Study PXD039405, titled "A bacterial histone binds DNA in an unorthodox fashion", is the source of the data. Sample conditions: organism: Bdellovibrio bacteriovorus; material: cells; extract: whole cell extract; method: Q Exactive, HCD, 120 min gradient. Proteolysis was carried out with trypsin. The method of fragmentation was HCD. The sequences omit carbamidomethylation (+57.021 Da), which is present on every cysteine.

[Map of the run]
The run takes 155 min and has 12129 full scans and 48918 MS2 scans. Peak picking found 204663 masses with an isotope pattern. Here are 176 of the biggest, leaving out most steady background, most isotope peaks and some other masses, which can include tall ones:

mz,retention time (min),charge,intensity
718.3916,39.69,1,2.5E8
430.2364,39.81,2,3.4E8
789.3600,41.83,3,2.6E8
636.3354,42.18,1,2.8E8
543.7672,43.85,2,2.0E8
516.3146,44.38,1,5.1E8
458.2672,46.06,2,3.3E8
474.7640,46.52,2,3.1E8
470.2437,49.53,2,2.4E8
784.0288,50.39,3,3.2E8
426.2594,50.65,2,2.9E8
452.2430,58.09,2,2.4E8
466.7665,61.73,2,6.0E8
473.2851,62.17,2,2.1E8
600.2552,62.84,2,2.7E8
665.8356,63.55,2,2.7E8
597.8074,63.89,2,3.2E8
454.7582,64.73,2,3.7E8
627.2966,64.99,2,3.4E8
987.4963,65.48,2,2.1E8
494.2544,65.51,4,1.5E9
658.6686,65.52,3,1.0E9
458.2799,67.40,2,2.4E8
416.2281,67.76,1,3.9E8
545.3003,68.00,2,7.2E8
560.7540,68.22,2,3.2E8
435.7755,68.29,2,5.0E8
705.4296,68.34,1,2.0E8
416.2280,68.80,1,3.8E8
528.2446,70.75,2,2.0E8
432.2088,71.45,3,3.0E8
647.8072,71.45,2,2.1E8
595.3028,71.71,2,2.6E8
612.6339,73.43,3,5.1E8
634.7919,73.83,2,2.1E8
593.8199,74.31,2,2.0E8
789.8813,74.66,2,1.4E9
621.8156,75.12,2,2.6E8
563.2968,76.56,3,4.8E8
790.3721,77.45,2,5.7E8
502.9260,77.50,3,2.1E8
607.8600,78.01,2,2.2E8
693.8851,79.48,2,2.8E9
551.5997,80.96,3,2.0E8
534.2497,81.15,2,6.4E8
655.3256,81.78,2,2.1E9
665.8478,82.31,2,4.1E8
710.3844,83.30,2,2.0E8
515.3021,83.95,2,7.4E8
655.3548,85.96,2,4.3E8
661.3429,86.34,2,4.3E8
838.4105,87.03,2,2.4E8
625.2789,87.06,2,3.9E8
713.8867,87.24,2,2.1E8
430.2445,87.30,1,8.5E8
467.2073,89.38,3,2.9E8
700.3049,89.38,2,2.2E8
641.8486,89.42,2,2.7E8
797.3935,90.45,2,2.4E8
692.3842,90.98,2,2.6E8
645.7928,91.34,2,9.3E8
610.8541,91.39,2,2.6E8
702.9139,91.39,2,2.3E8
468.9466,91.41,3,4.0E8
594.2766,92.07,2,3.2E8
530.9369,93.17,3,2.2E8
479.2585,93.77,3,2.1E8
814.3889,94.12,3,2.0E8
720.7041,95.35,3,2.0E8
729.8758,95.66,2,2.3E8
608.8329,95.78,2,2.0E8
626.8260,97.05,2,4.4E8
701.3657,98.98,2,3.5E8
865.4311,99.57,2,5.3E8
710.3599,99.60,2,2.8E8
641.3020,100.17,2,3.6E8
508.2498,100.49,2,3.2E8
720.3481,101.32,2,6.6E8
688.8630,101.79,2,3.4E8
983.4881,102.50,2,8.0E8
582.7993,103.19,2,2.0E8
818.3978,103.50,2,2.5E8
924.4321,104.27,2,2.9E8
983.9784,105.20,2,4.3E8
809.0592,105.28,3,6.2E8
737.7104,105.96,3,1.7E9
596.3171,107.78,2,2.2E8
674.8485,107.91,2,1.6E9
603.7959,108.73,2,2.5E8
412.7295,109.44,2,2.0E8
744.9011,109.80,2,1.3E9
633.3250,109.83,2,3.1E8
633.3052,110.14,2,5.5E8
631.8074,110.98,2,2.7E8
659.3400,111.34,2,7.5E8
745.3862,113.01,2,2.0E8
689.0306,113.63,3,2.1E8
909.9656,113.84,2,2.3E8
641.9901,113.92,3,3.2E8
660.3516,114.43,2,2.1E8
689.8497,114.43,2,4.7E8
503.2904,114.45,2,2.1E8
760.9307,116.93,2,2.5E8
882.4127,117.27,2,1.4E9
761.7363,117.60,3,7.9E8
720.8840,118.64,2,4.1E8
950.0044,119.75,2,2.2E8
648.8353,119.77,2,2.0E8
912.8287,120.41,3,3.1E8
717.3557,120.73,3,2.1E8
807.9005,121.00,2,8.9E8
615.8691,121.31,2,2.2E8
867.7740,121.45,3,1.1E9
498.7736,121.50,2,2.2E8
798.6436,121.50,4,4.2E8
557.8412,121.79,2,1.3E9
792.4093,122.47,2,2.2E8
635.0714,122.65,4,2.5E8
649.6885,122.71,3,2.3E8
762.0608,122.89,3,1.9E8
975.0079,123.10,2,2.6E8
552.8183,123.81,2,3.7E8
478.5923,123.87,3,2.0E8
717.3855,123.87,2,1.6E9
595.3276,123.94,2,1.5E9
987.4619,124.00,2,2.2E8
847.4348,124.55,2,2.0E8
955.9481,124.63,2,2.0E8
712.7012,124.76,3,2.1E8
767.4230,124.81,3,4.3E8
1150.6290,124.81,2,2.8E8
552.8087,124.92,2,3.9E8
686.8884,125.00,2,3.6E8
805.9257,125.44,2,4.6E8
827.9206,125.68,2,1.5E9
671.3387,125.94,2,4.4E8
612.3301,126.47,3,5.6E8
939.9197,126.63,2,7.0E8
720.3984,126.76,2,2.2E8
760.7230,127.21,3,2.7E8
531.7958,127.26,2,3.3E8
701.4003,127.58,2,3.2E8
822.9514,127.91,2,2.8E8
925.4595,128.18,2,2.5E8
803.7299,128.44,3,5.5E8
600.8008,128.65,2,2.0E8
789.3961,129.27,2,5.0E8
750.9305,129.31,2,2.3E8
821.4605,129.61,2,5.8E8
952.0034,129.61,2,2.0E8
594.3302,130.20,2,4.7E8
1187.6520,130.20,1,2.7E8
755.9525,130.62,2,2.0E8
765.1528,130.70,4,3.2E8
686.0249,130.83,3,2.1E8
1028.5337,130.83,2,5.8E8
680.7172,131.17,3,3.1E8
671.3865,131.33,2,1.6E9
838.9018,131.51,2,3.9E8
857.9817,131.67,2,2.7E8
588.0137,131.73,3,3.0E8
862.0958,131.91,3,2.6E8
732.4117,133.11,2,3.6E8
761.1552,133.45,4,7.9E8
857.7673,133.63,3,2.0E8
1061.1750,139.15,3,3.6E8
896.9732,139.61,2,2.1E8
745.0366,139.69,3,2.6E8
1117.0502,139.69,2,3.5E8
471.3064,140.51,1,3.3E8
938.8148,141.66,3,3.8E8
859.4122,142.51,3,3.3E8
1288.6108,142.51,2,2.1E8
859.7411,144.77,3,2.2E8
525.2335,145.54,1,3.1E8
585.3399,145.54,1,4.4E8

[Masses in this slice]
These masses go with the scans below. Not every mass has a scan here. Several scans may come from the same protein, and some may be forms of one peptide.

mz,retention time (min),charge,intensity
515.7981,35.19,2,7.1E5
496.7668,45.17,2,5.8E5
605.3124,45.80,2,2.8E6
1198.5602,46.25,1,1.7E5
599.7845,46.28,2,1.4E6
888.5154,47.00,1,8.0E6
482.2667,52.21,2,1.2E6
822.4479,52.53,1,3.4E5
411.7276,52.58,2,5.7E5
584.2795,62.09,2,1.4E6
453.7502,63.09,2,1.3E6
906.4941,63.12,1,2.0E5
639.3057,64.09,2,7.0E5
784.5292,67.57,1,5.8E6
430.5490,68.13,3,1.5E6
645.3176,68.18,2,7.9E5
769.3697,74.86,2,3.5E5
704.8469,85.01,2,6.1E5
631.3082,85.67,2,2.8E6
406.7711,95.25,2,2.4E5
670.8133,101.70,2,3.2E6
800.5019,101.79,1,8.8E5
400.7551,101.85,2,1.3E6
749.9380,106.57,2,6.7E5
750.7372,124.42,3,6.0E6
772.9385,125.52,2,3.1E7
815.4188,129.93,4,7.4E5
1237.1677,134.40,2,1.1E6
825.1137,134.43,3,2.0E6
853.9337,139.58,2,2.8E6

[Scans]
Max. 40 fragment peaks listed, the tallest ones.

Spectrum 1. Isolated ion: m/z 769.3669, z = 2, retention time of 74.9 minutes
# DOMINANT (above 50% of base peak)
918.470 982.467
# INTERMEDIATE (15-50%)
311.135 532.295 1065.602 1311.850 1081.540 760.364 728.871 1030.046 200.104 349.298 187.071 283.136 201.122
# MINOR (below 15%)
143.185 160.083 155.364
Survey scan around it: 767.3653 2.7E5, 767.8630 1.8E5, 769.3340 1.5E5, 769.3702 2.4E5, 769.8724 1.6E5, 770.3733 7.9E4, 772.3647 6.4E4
Peaks accounted for:
m/z 532.295: y4
m/z 982.467: y8
m/z 1081.540: y9 +V
m/z 200.104: b2 +QA
m/z 918.470: y8-CH4SO
m/z 311.135: b3-NH3
m/z 760.364: precursor-H2O++
Leading candidate: QAQEVSAEYPM[+15.9949]IR (probable)
From: MutS-like mismatch repair protein, ATPases (mutS, Q6MJ71)

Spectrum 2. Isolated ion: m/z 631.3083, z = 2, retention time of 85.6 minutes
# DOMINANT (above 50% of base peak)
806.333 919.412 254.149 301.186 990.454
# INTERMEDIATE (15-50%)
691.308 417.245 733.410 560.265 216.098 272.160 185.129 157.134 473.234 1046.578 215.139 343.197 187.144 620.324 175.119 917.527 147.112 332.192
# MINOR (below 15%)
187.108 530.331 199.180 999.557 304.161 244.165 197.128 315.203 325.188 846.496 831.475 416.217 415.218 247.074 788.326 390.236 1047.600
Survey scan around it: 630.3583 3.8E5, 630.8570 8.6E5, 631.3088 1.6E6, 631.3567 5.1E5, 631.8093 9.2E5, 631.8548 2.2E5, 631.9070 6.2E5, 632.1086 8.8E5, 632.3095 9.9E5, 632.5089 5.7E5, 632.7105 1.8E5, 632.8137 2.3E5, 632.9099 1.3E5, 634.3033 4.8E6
Peaks accounted for:
m/z 147.112: y1 +K
m/z 244.165: y2 +P
m/z 301.186: y3 +G
m/z 416.217: y4 +D
m/z 473.234: y5 +G
m/z 560.265: y6 +S
m/z 691.308: y7 +M
m/z 806.333: y8 +D
m/z 919.412: y9 +L
m/z 990.454: y10 +A
m/z 272.160: b3 +GTL
m/z 343.197: b4 +A
m/z 788.326: y8-H2O
m/z 254.149: b3-H2O
m/z 325.188: b4-H2O
m/z 315.203: a4
m/z 157.134: internal-LA-CO
m/z 185.129: internal-LA
m/z 187.144: internal-TL-CO
m/z 197.128: internal-TL-H2O
m/z 215.139: internal-TL
m/z 247.074: internal-DM
Leading candidate: GTLALDMSGDGPK (secure)
From: Uncharacterized protein (B9G79_09625, A0A1Z3NDF4)

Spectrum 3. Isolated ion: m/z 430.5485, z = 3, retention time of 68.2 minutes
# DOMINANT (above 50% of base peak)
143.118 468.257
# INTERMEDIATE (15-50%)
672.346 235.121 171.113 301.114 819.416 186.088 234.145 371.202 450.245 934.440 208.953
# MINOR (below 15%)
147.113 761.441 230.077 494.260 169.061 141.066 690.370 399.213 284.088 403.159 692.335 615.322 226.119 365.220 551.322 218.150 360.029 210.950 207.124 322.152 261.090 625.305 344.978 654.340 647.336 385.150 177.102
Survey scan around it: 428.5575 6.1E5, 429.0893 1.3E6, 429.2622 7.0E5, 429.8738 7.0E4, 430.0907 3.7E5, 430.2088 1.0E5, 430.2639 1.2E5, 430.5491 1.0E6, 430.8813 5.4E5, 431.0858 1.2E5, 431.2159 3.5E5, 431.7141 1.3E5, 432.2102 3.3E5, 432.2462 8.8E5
Peaks accounted for:
m/z 147.113: y1 +K
m/z 234.145: y2 +S
m/z 371.202: y3 +H
m/z 468.257: y4 +P
m/z 615.322: y5 +F
m/z 672.346: y6 +G
m/z 819.416: y7 +F
m/z 934.440: y8 +D
m/z 171.113: b2 +AV
m/z 177.102: y3-H2O++
m/z 450.245: y4-H2O
m/z 226.119: y4-NH3++
m/z 654.340: y6-H2O
m/z 143.118: a2
m/z 186.088: internal-AN
m/z 207.124: internal-PH-CO
m/z 230.077: internal-ND
m/z 235.121: internal-PH
m/z 301.114: internal-AND
m/z 322.152: internal-PHS
Leading candidate: AVANDFGFPHSK (secure)
From: MutS-like mismatch repair protein, ATPases (mutS, Q6MJ71)

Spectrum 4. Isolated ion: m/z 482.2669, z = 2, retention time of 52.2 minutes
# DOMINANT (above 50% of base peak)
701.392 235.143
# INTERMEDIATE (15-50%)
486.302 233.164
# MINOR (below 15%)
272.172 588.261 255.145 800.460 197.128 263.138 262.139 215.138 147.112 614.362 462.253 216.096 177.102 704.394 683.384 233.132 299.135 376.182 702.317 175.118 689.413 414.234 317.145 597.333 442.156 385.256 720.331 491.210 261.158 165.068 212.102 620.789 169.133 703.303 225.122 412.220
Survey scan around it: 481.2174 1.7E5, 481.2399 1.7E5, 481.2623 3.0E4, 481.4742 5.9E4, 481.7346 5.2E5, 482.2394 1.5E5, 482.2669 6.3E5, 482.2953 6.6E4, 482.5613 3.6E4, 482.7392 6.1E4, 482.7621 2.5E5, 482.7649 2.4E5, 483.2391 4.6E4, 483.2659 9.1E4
Peaks accounted for:
m/z 175.118: y1 +R
m/z 272.172: y2 +P
m/z 385.256: y3 +I
m/z 486.302: y4 +T
m/z 614.362: y5 +Q
m/z 701.392: y6 +S
m/z 800.460: y7 +V
m/z 263.138: b2 +YV
m/z 255.145: y2-NH3
m/z 597.333: y5-NH3
m/z 683.384: y6-H2O
m/z 235.143: a2
m/z 197.128: internal-TI-H2O
m/z 215.138: internal-TI
m/z 216.096: internal-SQ
m/z 299.135: internal-SQT-H2O
m/z 317.145: internal-SQT
Leading candidate: YVSQTIPR (secure)
From: Probable chemoreceptor glutamine deamidase CheD (cheD, Q6MJE9)

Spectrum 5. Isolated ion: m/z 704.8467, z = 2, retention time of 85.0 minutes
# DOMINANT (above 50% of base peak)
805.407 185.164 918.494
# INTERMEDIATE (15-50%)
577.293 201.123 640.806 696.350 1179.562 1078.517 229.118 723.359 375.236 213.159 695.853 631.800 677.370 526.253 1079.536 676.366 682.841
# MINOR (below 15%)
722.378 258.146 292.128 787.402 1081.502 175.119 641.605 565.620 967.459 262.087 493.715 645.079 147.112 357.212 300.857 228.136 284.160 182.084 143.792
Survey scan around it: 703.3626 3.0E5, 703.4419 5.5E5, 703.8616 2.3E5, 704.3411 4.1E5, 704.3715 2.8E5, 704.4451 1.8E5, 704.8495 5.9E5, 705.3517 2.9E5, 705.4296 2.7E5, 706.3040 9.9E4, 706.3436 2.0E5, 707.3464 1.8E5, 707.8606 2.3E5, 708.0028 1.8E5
Peaks accounted for:
m/z 175.119: y1 +R
m/z 375.236: y3 +SL
m/z 577.293: y5 +SD
m/z 676.366: y6 +V
m/z 805.407: y7 +E
m/z 918.494: y8 +I
m/z 1078.517: y9 +C
m/z 1179.562: y10 +T
m/z 229.118: b2 +VE
m/z 787.402: y7-H2O
m/z 201.123: a2
m/z 262.087: internal-TC
m/z 677.370: y6 13C
Leading candidate: VETCIEVSDSLR picked at isotope +1 (secure)
From: MutS-like mismatch repair protein, ATPases (mutS, Q6MJ71)

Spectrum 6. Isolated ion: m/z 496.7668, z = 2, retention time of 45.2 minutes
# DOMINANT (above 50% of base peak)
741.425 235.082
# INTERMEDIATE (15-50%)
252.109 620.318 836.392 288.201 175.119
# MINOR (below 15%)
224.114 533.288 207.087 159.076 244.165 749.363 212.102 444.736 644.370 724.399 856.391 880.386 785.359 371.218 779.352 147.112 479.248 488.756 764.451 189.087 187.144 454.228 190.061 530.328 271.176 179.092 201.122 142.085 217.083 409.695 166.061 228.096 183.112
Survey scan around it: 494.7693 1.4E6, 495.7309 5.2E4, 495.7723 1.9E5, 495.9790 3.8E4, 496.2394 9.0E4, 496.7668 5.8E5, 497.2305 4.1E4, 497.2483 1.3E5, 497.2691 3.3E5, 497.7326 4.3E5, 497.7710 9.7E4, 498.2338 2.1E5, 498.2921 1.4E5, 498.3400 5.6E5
Peaks accounted for:
m/z 175.119: y1 +R
m/z 288.201: y2 +I
m/z 530.328: y4 +IE
m/z 644.370: y5 +N
m/z 741.425: y6 +P
m/z 371.218: y6++
m/z 252.109: b2 +NH
m/z 271.176: y2-NH3
m/z 724.399: y6-NH3
m/z 235.082: b2-NH3
m/z 224.114: a2
m/z 212.102: internal-PN
m/z 454.228: internal-PNIE
Leading candidate: NHPNIEIR (secure)
From: Methylenetetrahydrofolate--tRNA-(uracil-5-)-methyltransferase TrmFO (trmFO, Q6MHW5)
Probably co-isolated: SASESGGMLR, 2+, precursor 497.73. Ions: b2 159.076, y5 533.288, y6 620.318, y7 749.363, y8 836.392

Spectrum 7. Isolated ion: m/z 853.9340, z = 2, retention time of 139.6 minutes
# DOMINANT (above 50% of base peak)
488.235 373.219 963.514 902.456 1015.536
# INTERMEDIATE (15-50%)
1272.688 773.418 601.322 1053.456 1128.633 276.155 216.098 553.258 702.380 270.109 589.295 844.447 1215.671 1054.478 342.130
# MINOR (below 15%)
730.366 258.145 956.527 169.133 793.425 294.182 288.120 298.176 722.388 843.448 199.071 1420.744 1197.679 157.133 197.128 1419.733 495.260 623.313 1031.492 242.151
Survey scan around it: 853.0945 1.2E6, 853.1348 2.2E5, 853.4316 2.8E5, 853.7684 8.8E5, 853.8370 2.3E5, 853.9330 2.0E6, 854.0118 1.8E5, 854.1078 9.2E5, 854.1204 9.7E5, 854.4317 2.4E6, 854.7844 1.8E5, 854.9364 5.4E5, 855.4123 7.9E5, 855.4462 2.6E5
Peaks accounted for:
m/z 373.219: y3 +PTR
m/z 589.295: y5 +TD
m/z 702.380: y6 +I
m/z 773.418: y7 +A
m/z 902.456: y8 +E
m/z 1015.536: y9 +L
m/z 1128.633: y10 +L
m/z 1215.671: y11 +S
m/z 1272.688: y12 +G
m/z 1419.733: y13 +F
m/z 288.120: b3 +ESA
m/z 199.071: b2-H2O
m/z 270.109: b3-H2O
m/z 258.145: internal-GSL
m/z 1420.744: y13 13C
Leading candidate: ESAFGSLLEAITDPTR (secure)
From: Methylenetetrahydrofolate--tRNA-(uracil-5-)-methyltransferase TrmFO (trmFO, Q6MHW5)

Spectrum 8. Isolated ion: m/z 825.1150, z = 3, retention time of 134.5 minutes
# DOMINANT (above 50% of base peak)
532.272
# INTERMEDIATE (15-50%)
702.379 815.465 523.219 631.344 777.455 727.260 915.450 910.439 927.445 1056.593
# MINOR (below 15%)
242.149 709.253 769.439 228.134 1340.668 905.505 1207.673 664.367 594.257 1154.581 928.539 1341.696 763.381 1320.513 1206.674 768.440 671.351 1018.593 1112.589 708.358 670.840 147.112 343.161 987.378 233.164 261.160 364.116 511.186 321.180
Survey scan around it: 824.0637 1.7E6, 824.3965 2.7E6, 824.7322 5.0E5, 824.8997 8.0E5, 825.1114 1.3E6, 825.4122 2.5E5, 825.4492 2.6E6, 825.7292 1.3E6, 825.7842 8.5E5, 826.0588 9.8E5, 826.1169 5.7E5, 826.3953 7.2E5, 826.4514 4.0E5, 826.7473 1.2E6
Peaks accounted for:
m/z 147.112: y1 +K
m/z 664.367: y5
m/z 777.455: y6 +I
m/z 905.505: y7 +Q
m/z 1018.593: y8 +L
m/z 1206.674: y10 +ST
m/z 927.445: b9
m/z 1154.581: b11 +LN
m/z 910.439: b9-NH3
m/z 1207.673: y10 13C
Leading candidate: LGIQANSNELNLSTLQIQEFLK (probable)
From: MutS-like mismatch repair protein, ATPases (mutS, Q6MJ71)
Probably co-isolated: TM[+15.9949]DFSEPYFDAVQLIAVPNSSK, 3+, precursor 825.73. Ions: y3 321.180, b3 364.116, b4 511.186, y5 532.272, y6 631.344, y7 702.379, b6 727.260, y8 815.465, b8 987.378, b11 1320.513

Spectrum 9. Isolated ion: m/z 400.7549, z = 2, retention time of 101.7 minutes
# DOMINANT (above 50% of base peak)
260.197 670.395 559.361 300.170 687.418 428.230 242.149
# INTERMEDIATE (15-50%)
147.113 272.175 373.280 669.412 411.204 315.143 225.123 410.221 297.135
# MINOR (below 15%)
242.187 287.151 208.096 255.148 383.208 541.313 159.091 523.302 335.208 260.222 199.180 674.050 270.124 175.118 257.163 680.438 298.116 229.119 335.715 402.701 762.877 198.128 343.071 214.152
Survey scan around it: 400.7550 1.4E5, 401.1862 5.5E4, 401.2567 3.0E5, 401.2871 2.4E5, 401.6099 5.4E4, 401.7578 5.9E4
Peaks accounted for:
m/z 147.113: y1 +K
m/z 260.197: y2 +I
m/z 373.280: y3 +L
m/z 559.361: y4 +W
m/z 242.149: b3 +AGL
m/z 428.230: b4 +W
m/z 541.313: b5 +L
m/z 242.187: y2-H2O
m/z 410.221: b4-H2O
m/z 523.302: b5-H2O
m/z 214.152: a3
m/z 272.175: internal-LW-CO
m/z 300.170: internal-LW
m/z 159.091: immonium W
Leading candidate: AGLWLIK (probable)
From: Tail component of prophage CP-933K (Z0980, Q8X3W2, Escherichia coli)

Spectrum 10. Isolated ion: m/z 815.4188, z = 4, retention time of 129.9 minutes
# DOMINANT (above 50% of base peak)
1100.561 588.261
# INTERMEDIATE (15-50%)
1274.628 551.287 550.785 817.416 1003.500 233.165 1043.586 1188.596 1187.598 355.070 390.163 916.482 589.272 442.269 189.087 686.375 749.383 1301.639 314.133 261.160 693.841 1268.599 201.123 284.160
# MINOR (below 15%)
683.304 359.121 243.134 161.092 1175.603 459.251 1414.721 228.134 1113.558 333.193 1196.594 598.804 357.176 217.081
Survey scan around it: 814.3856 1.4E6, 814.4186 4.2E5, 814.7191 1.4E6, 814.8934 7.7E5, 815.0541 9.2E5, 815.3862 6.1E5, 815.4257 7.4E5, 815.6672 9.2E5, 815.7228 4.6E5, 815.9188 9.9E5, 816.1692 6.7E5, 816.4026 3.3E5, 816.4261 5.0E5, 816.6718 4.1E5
Peaks accounted for:
m/z 459.251: y3 +HFR
m/z 686.375: y5 +NL
m/z 817.416: y6 +M
m/z 916.482: y7 +V
m/z 1003.500: y8 +S
m/z 1100.561: y9 +P
m/z 550.785: y9++
m/z 1187.598: y10 +S
m/z 1274.628: y11 +S
m/z 189.087: b2 +TS
m/z 1301.639: b12
m/z 1414.721: b13 +L
m/z 284.160: b3-H2O
m/z 749.383: b14-H2O++
m/z 161.092: a2
m/z 201.123: internal-SL
m/z 228.134: internal-NL
m/z 233.165: internal-FI-CO
m/z 243.134: internal-LE
m/z 261.160: internal-FI
m/z 551.287: y9++ 13C
m/z 1188.596: y10 13C
Leading candidate: TSLGFISTHDLELTVLEQSSPSVMNLHFR (probable)
From: MutS-like mismatch repair protein, ATPases (mutS, Q6MJ71)

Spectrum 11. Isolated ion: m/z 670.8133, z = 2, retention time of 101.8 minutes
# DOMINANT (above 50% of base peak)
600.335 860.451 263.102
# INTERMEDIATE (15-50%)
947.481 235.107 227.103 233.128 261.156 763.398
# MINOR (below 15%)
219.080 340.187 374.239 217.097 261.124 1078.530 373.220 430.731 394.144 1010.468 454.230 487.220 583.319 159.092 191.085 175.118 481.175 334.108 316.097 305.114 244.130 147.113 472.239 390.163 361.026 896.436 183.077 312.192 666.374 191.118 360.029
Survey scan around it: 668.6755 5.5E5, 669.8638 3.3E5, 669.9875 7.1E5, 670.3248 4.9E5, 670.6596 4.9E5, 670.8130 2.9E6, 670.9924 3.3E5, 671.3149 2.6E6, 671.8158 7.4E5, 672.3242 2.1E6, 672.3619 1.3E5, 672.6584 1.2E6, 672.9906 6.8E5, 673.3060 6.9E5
Peaks accounted for:
m/z 147.113: y1 +K
m/z 261.156: y2 +N
m/z 374.239: y3 +I
m/z 600.335: y5 +PE
m/z 763.398: y6 +Y
m/z 860.451: y7 +P
m/z 430.731: y7++
m/z 947.481: y8 +S
m/z 1078.530: y9 +M
m/z 263.102: b2 +FD
m/z 394.144: b3 +M
m/z 481.175: b4 +S
m/z 244.130: y2-NH3
m/z 235.107: a2
m/z 191.085: internal-MS-CO
m/z 219.080: internal-MS
m/z 227.103: internal-PE
m/z 233.128: internal-PY-CO
m/z 261.124: internal-PY
m/z 316.097: internal-DMS-H2O
m/z 334.108: internal-DMS
m/z 340.187: internal-PEI
m/z 390.163: internal-YPE
m/z 454.230: internal-PEIN
m/z 487.220: internal-PYPE
Leading candidate: FDMSPYPEINK (secure)
From: Gst protein (gst, Q6MHF5)

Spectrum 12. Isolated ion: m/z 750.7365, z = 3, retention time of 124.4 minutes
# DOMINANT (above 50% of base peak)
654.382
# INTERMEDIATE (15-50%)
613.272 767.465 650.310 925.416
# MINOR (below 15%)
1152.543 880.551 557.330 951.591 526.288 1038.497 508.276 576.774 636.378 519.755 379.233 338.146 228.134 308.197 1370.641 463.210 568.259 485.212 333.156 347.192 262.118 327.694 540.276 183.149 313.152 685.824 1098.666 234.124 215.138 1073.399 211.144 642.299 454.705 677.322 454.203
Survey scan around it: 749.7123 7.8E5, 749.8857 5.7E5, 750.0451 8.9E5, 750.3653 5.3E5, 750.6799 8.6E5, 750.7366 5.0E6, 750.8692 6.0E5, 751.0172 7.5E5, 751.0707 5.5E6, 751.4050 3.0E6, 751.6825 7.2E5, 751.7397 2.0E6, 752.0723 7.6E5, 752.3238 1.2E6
Peaks accounted for:
m/z 347.192: y3 +AEK
m/z 557.330: y5 +PL
m/z 654.382: y6 +P
m/z 327.694: y6++
m/z 767.465: y7 +L
m/z 880.551: y8 +L
m/z 951.591: y9 +A
m/z 1098.666: y10 +F
m/z 338.146: b3 +AEH
m/z 485.212: b4 +F
m/z 613.272: b5 +Q
m/z 925.416: b8 +PTN
m/z 463.210: b8++
m/z 1038.497: b9 +I
m/z 519.755: b9++
m/z 1152.543: b10 +N
m/z 576.774: b10++
m/z 650.310: b11++ +F
m/z 1370.641: b12 +A
m/z 685.824: b12++
m/z 636.378: y6-H2O
m/z 454.203: b8-H2O++
m/z 568.259: b10-NH3++
m/z 677.322: b12-NH3++
m/z 183.149: internal-LP-CO
m/z 211.144: internal-LP
m/z 228.134: internal-NI
m/z 234.124: internal-NF-CO
m/z 262.118: internal-NF
m/z 308.197: internal-LPP
m/z 313.152: internal-PTN
m/z 333.156: internal-NFA
m/z 379.233: internal-PPLA
m/z 508.276: internal-PPLAE
m/z 540.276: internal-PTNIN
m/z 454.705: b8-H2O++ 13C
Leading candidate: AEHFQPTNINFALLPPLAEK (secure)
From: Methylenetetrahydrofolate--tRNA-(uracil-5-)-methyltransferase TrmFO (trmFO, Q6MHW5)

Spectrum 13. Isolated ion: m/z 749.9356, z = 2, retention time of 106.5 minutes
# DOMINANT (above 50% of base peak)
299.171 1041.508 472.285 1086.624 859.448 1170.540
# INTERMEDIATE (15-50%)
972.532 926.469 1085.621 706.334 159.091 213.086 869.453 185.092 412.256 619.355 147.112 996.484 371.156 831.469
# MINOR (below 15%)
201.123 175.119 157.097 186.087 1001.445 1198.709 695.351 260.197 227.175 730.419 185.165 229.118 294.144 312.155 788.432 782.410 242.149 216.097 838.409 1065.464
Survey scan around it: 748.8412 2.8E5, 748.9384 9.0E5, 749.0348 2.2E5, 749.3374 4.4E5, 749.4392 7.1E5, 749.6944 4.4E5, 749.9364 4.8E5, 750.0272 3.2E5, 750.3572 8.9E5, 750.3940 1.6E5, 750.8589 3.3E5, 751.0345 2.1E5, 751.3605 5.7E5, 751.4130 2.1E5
Peaks accounted for:
m/z 147.112: y1 +K
m/z 260.197: y2 +L
m/z 859.448: y8
m/z 972.532: y9 +I
m/z 1085.621: y10 +L
m/z 1198.709: y11 +I
m/z 299.171: b3 +IGQ
m/z 412.256: b4 +I
m/z 1086.624: y10 13C
Leading candidate: IGQILIAENGEVLK picked at isotope +2 (favoured)
From: Probable chemoreceptor glutamine deamidase CheD (cheD, Q6MJE9), if the peptide is right

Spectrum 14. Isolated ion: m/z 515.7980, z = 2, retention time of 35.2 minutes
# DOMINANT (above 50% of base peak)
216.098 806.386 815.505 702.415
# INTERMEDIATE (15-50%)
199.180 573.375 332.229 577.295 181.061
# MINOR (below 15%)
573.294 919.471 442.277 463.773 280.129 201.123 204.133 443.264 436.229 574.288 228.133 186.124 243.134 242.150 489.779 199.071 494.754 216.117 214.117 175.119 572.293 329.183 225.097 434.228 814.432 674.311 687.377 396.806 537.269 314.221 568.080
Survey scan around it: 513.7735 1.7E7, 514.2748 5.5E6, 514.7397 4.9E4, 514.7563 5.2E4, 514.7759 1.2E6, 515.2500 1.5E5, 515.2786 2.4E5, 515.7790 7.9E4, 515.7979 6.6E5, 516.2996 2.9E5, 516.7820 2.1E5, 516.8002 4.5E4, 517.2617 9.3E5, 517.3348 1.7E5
Peaks accounted for:
m/z 204.133: y2 +GK
m/z 332.229: y3 +K
m/z 573.375: y6 +AGL
m/z 702.415: y7 +E
m/z 815.505: y8 +L
m/z 216.098: b2 +NT
m/z 329.183: b3 +L
m/z 186.124: y2-H2O
m/z 314.221: y3-H2O
m/z 199.071: b2-NH3
m/z 434.228: b9-NH3++
m/z 242.150: internal-AGL
m/z 243.134: internal-LE
Leading candidate: NTLEAGLKGK (secure)
From: Gst protein (gst, Q6MHF5)

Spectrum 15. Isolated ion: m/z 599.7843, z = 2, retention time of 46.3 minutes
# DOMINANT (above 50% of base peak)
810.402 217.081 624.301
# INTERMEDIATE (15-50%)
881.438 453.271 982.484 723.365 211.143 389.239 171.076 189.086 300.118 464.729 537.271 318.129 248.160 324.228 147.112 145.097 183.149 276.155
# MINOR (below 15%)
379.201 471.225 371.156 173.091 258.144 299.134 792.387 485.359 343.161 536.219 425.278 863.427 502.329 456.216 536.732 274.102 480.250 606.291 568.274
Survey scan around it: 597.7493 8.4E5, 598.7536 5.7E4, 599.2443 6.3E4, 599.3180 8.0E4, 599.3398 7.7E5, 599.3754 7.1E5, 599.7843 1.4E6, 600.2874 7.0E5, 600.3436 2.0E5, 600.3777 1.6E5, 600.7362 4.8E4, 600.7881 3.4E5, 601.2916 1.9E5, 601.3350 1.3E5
Peaks accounted for:
m/z 147.112: y1 +K
m/z 248.160: y2 +T
m/z 379.201: y3 +M
m/z 480.250: y4 +T
m/z 537.271: y5 +G
m/z 624.301: y6 +S
m/z 723.365: y7 +V
m/z 810.402: y8 +S
m/z 881.438: y9 +A
m/z 982.484: y10 +T
m/z 217.081: b2 +TD
m/z 318.129: b3 +T
m/z 606.291: y6-H2O
m/z 792.387: y8-H2O
m/z 863.427: y9-H2O
m/z 300.118: b3-H2O
m/z 371.156: b4-H2O
m/z 189.086: a2
m/z 145.097: internal-TA-CO
m/z 173.091: internal-TA
m/z 258.144: internal-ASV
Leading candidate: TDTASVSGTMTK (secure)
From: MutS-like mismatch repair protein, ATPases (mutS, Q6MJ71)

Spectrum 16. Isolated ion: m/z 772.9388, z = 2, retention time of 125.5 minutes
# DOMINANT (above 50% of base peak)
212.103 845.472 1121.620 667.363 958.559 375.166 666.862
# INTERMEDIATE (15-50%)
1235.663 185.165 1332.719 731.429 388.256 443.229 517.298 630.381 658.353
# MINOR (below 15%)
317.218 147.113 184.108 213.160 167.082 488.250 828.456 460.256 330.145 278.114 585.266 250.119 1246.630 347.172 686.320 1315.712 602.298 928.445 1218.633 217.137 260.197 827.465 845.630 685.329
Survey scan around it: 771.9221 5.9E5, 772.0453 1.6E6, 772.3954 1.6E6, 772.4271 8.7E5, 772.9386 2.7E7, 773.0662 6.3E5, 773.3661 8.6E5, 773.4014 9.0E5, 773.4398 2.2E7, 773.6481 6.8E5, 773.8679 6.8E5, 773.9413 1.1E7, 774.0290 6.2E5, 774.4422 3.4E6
Peaks accounted for:
m/z 147.113: y1 +K
m/z 260.197: y2 +L
m/z 317.218: y3 +G
m/z 388.256: y4 +A
m/z 517.298: y5 +E
m/z 630.381: y6 +L
m/z 731.429: y7 +T
m/z 845.472: y8 +N
m/z 958.559: y9 +L
m/z 1121.620: y10 +Y
m/z 1235.663: y11 +N
m/z 1332.719: y12 +P
m/z 666.862: y12++
m/z 213.160: b2 +VL
m/z 827.465: y8-H2O
m/z 1218.633: y11-NH3
m/z 658.353: y12-NH3++
m/z 185.165: a2
m/z 184.108: internal-PN-CO
m/z 212.103: internal-PN
m/z 250.119: internal-NY-CO
m/z 278.114: internal-NY
m/z 375.166: internal-PNY
m/z 488.250: internal-LPNY
m/z 667.363: y12++ 13C
Leading candidate: VLPNYLNTLEAGLK (secure)
From: Gst protein (gst, Q6MHF5)

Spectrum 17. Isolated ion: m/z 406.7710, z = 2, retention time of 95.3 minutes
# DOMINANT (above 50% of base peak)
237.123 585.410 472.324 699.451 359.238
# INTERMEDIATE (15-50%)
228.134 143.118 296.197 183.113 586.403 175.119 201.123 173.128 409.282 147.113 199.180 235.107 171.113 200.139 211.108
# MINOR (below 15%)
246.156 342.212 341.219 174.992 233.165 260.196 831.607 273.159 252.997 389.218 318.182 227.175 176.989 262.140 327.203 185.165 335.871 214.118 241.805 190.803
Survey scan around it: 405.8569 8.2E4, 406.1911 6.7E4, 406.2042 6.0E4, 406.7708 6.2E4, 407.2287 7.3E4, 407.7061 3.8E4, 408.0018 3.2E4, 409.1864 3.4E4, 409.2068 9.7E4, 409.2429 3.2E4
Peaks accounted for:
m/z 175.119: y1 +R
m/z 246.156: y2 +A
m/z 359.238: y3 +L
m/z 472.324: y4 +L
m/z 585.410: y5 +L
m/z 699.451: y6 +N
m/z 228.134: b2 +LN
m/z 341.219: b3 +L
m/z 342.212: y3-NH3
m/z 211.108: b2-NH3
m/z 200.139: a2
m/z 199.180: internal-LL-CO
m/z 227.175: internal-LL
Leading candidate: LNLLLAR (secure)
From: MutS-like mismatch repair protein, ATPases (mutS, Q6MJ71)

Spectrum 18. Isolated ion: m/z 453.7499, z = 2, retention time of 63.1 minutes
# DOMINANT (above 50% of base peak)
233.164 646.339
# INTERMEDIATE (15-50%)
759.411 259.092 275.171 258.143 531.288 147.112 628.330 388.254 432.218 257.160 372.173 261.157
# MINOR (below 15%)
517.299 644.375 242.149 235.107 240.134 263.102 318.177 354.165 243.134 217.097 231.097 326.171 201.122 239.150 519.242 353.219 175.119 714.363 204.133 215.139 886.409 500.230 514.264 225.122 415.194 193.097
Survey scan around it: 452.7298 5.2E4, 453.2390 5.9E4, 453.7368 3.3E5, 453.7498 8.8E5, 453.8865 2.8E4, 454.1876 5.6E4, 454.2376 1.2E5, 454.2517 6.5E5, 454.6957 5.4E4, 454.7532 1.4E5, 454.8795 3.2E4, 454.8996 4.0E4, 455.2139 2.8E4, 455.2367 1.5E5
Peaks accounted for:
m/z 147.112: y1 +K
m/z 275.171: y2 +Q
m/z 388.254: y3 +I
m/z 517.299: y4 +E
m/z 646.339: y5 +E
m/z 759.411: y6 +I
m/z 261.157: b2 +FI
m/z 519.242: b4 +EE
m/z 257.160: y2-H2O
m/z 258.143: y2-NH3
m/z 628.330: y5-H2O
m/z 233.164: a2
m/z 215.139: internal-IE-CO
m/z 225.122: internal-IE-H2O
m/z 231.097: internal-EE-CO
m/z 242.149: internal-IQ
m/z 243.134: internal-IE
m/z 259.092: internal-EE
m/z 354.165: internal-IEE-H2O
m/z 372.173: internal-IEE
m/z 500.230: internal-EEIQ
Leading candidate: FIEEIQK (secure)
From: Methylenetetrahydrofolate--tRNA-(uracil-5-)-methyltransferase TrmFO (trmFO, Q6MHW5) (or a close relative)

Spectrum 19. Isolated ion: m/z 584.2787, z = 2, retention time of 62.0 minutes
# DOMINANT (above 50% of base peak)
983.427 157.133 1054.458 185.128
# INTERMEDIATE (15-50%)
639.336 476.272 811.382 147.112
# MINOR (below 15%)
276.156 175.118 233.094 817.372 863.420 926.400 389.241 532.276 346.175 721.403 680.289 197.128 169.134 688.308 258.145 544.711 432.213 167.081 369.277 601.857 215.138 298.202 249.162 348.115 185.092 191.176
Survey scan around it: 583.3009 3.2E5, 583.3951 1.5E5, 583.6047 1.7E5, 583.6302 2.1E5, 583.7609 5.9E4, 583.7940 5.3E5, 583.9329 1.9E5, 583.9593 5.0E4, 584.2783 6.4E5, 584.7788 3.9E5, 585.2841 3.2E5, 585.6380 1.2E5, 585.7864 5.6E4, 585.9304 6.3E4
Peaks accounted for:
m/z 147.112: y1 +K
m/z 276.156: y2 +E
m/z 389.241: y3 +I
m/z 476.272: y4 +S
m/z 639.336: y5 +Y
m/z 811.382: y7 +GD
m/z 926.400: y8 +D
m/z 983.427: y9 +G
m/z 1054.458: y10 +A
m/z 185.128: b2 +IA
m/z 258.145: y2-H2O
m/z 157.133: a2
Leading candidate: IAGDGDYSIEK (secure)
From: Probable chemoreceptor glutamine deamidase CheD (cheD, Q6MJE9)

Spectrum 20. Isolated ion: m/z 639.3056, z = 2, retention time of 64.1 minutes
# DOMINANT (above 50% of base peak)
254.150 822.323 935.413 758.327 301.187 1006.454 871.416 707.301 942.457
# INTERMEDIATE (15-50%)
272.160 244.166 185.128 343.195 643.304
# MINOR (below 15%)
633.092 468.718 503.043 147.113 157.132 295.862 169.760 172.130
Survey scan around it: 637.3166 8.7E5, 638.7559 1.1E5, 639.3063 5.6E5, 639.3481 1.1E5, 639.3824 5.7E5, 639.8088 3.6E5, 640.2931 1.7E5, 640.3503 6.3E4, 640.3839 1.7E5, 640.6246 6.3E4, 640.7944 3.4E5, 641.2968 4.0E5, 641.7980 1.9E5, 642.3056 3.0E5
Against scan 2, this peptide measures about 15.99 Da heavier. The peaks in common include that scan's b3, b4, y1, y2 and y3. Moved by the same mass: that scan's y7 to 707.301, y8 to 822.323, y9 to 935.413, y10 to 1006.454.
Peaks accounted for:
m/z 147.113: y1 +K
m/z 244.166: y2 +P
m/z 301.187: y3 +G
m/z 707.301: y7
m/z 822.323: y8 +D
m/z 935.413: y9 +L
m/z 1006.454: y10 +A
m/z 272.160: b3 +GTL
m/z 343.195: b4 +A
m/z 643.304: y7-CH4SO
m/z 758.327: y8-CH4SO
m/z 871.416: y9-CH4SO
m/z 942.457: y10-CH4SO
m/z 254.150: b3-H2O
m/z 157.132: internal-LA-CO
m/z 185.128: internal-LA
Leading candidate: GTLALDM[+15.9949]SGDGPK (secure)
From: Uncharacterized protein (B9G79_09625, A0A1Z3NDF4)

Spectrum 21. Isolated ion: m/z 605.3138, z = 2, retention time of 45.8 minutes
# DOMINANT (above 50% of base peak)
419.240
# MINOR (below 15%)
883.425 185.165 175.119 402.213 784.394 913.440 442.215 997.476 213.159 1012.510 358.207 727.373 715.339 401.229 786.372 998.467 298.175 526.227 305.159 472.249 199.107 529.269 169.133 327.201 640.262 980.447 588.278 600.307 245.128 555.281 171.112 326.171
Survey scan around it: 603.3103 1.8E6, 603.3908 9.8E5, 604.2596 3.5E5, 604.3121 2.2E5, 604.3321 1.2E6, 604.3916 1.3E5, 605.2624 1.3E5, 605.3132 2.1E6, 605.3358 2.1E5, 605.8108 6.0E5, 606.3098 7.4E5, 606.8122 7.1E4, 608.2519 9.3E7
Peaks accounted for:
m/z 358.207: y3 +PNK
m/z 472.249: y4 +N
m/z 600.307: y5 +Q
m/z 715.339: y6 +D
m/z 786.372: y7 +A
m/z 883.425: y8 +P
m/z 442.215: y8++
m/z 997.476: y9 +N
m/z 213.159: b2 +VI
m/z 327.201: b3 +N
m/z 980.447: y9-NH3
m/z 185.165: a2
m/z 526.227: internal-PADQN
Leading candidate: VINPADQNPNK (secure)
From: Uncharacterized protein (B9G79_09625, A0A1Z3NDF4)
Probably co-isolated: TPVEGPTPEQR, 2+, precursor 605.81. Ions: y1 175.119, b2 199.107, b3 298.175, y4 529.269, y6 727.373, y7 784.394, y8 913.440

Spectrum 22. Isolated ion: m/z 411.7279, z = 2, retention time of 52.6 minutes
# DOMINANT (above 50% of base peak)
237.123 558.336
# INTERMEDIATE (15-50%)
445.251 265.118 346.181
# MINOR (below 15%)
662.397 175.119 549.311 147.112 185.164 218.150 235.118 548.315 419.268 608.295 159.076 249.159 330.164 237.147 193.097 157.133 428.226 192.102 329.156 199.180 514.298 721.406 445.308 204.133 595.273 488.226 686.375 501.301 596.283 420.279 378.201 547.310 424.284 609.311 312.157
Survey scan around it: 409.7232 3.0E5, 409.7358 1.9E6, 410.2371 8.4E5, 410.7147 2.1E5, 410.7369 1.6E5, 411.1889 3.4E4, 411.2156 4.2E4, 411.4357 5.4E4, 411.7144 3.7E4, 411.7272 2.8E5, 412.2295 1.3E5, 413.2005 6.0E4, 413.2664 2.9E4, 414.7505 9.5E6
Peaks accounted for:
m/z 175.119: y1 +R
m/z 346.181: y3 +GN
m/z 445.251: y4 +V
m/z 558.336: y5 +L
m/z 265.118: b2 +TY
m/z 378.201: b3 +L
m/z 329.156: y3-NH3
m/z 428.226: y4-NH3
m/z 237.123: a2
Leading candidate: TYLVGNR (secure)
From: Gst protein (gst, Q6MHF5)

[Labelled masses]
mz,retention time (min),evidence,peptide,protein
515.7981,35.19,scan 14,NTLEAGLKGK,gst
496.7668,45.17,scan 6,NHPNIEIR,trmFO
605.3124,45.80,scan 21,VINPADQNPNK,Uncharacterized protein (A0A1Z3NDF4)
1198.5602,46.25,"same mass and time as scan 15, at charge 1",TDTASVSGTMTK,mutS
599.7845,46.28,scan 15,TDTASVSGTMTK,mutS
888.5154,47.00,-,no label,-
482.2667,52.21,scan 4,YVSQTIPR,cheD
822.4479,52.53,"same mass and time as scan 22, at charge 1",TYLVGNR,gst
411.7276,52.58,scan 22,TYLVGNR,gst
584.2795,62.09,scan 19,IAGDGDYSIEK,cheD
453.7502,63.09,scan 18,FIEEIQK,trmFO (or a close relative)
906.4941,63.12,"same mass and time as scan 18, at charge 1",FIEEIQK,trmFO (or a close relative)
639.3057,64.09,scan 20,GTLALDM[+15.9949]SGDGPK,Uncharacterized protein (A0A1Z3NDF4)
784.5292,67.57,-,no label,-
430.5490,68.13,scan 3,AVANDFGFPHSK,mutS
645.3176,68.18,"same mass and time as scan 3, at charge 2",AVANDFGFPHSK,mutS
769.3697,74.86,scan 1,QAQEVSAEYPM[+15.9949]IR,mutS
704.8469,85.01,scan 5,VETCIEVSDSLR picked at isotope +1,mutS
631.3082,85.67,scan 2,GTLALDMSGDGPK,Uncharacterized protein (A0A1Z3NDF4)
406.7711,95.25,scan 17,LNLLLAR,mutS
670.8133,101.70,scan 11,FDMSPYPEINK,gst
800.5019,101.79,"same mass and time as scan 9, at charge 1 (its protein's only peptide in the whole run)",AGLWLIK,Tail component of prophage CP-933K (Q8X3W2) (rests on one peptide)
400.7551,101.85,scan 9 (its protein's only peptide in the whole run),AGLWLIK,Tail component of prophage CP-933K (Q8X3W2) (rests on one peptide)
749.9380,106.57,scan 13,IGQILIAENGEVLK picked at isotope +2 (uncertain),"cheD, if the peptide is right"
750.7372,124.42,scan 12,AEHFQPTNINFALLPPLAEK,trmFO
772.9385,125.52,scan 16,VLPNYLNTLEAGLK,gst
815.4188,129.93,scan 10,TSLGFISTHDLELTVLEQSSPSVMNLHFR,mutS
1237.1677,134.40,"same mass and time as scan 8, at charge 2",LGIQANSNELNLSTLQIQEFLK,mutS
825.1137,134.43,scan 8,LGIQANSNELNLSTLQIQEFLK,mutS
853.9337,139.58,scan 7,ESAFGSLLEAITDPTR,trmFO

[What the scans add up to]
- Scans 1, 3, 5, 8, 10, 15 and 17: 7 peptides of MutS-like mismatch repair protein, ATPases (mutS, Q6MJ71). These scans cover residues 2-13, 28-34, 122-134, 194-215, 418-429, 474-485 and 543-571 of its 610 residues.
- Scans 2, 20 and 21: 2 peptides of Uncharacterized protein (B9G79_09625, A0A1Z3NDF4). These scans cover residues 17-40 of its 93 residues.
- Scans 4 and 19: 2 peptides of Probable chemoreceptor glutamine deamidase CheD (cheD, Q6MJE9). These scans cover residues 63-70 and 141-151 of its 156 residues. Scan 13 may belong here too.
- Scans 6, 7, 12 and 18: 4 peptides of Methylenetetrahydrofolate--tRNA-(uracil-5-)-methyltransferase TrmFO (trmFO, Q6MHW5). These scans cover residues 116-123, 208-214 and 381-416 of its 440 residues. 1 of the peptides could also come from a close relative.
- Scans 11, 14, 16 and 22: 4 peptides of Gst protein (gst, Q6MHF5). These scans cover residues 132-154 and 174-184 of its 208 residues.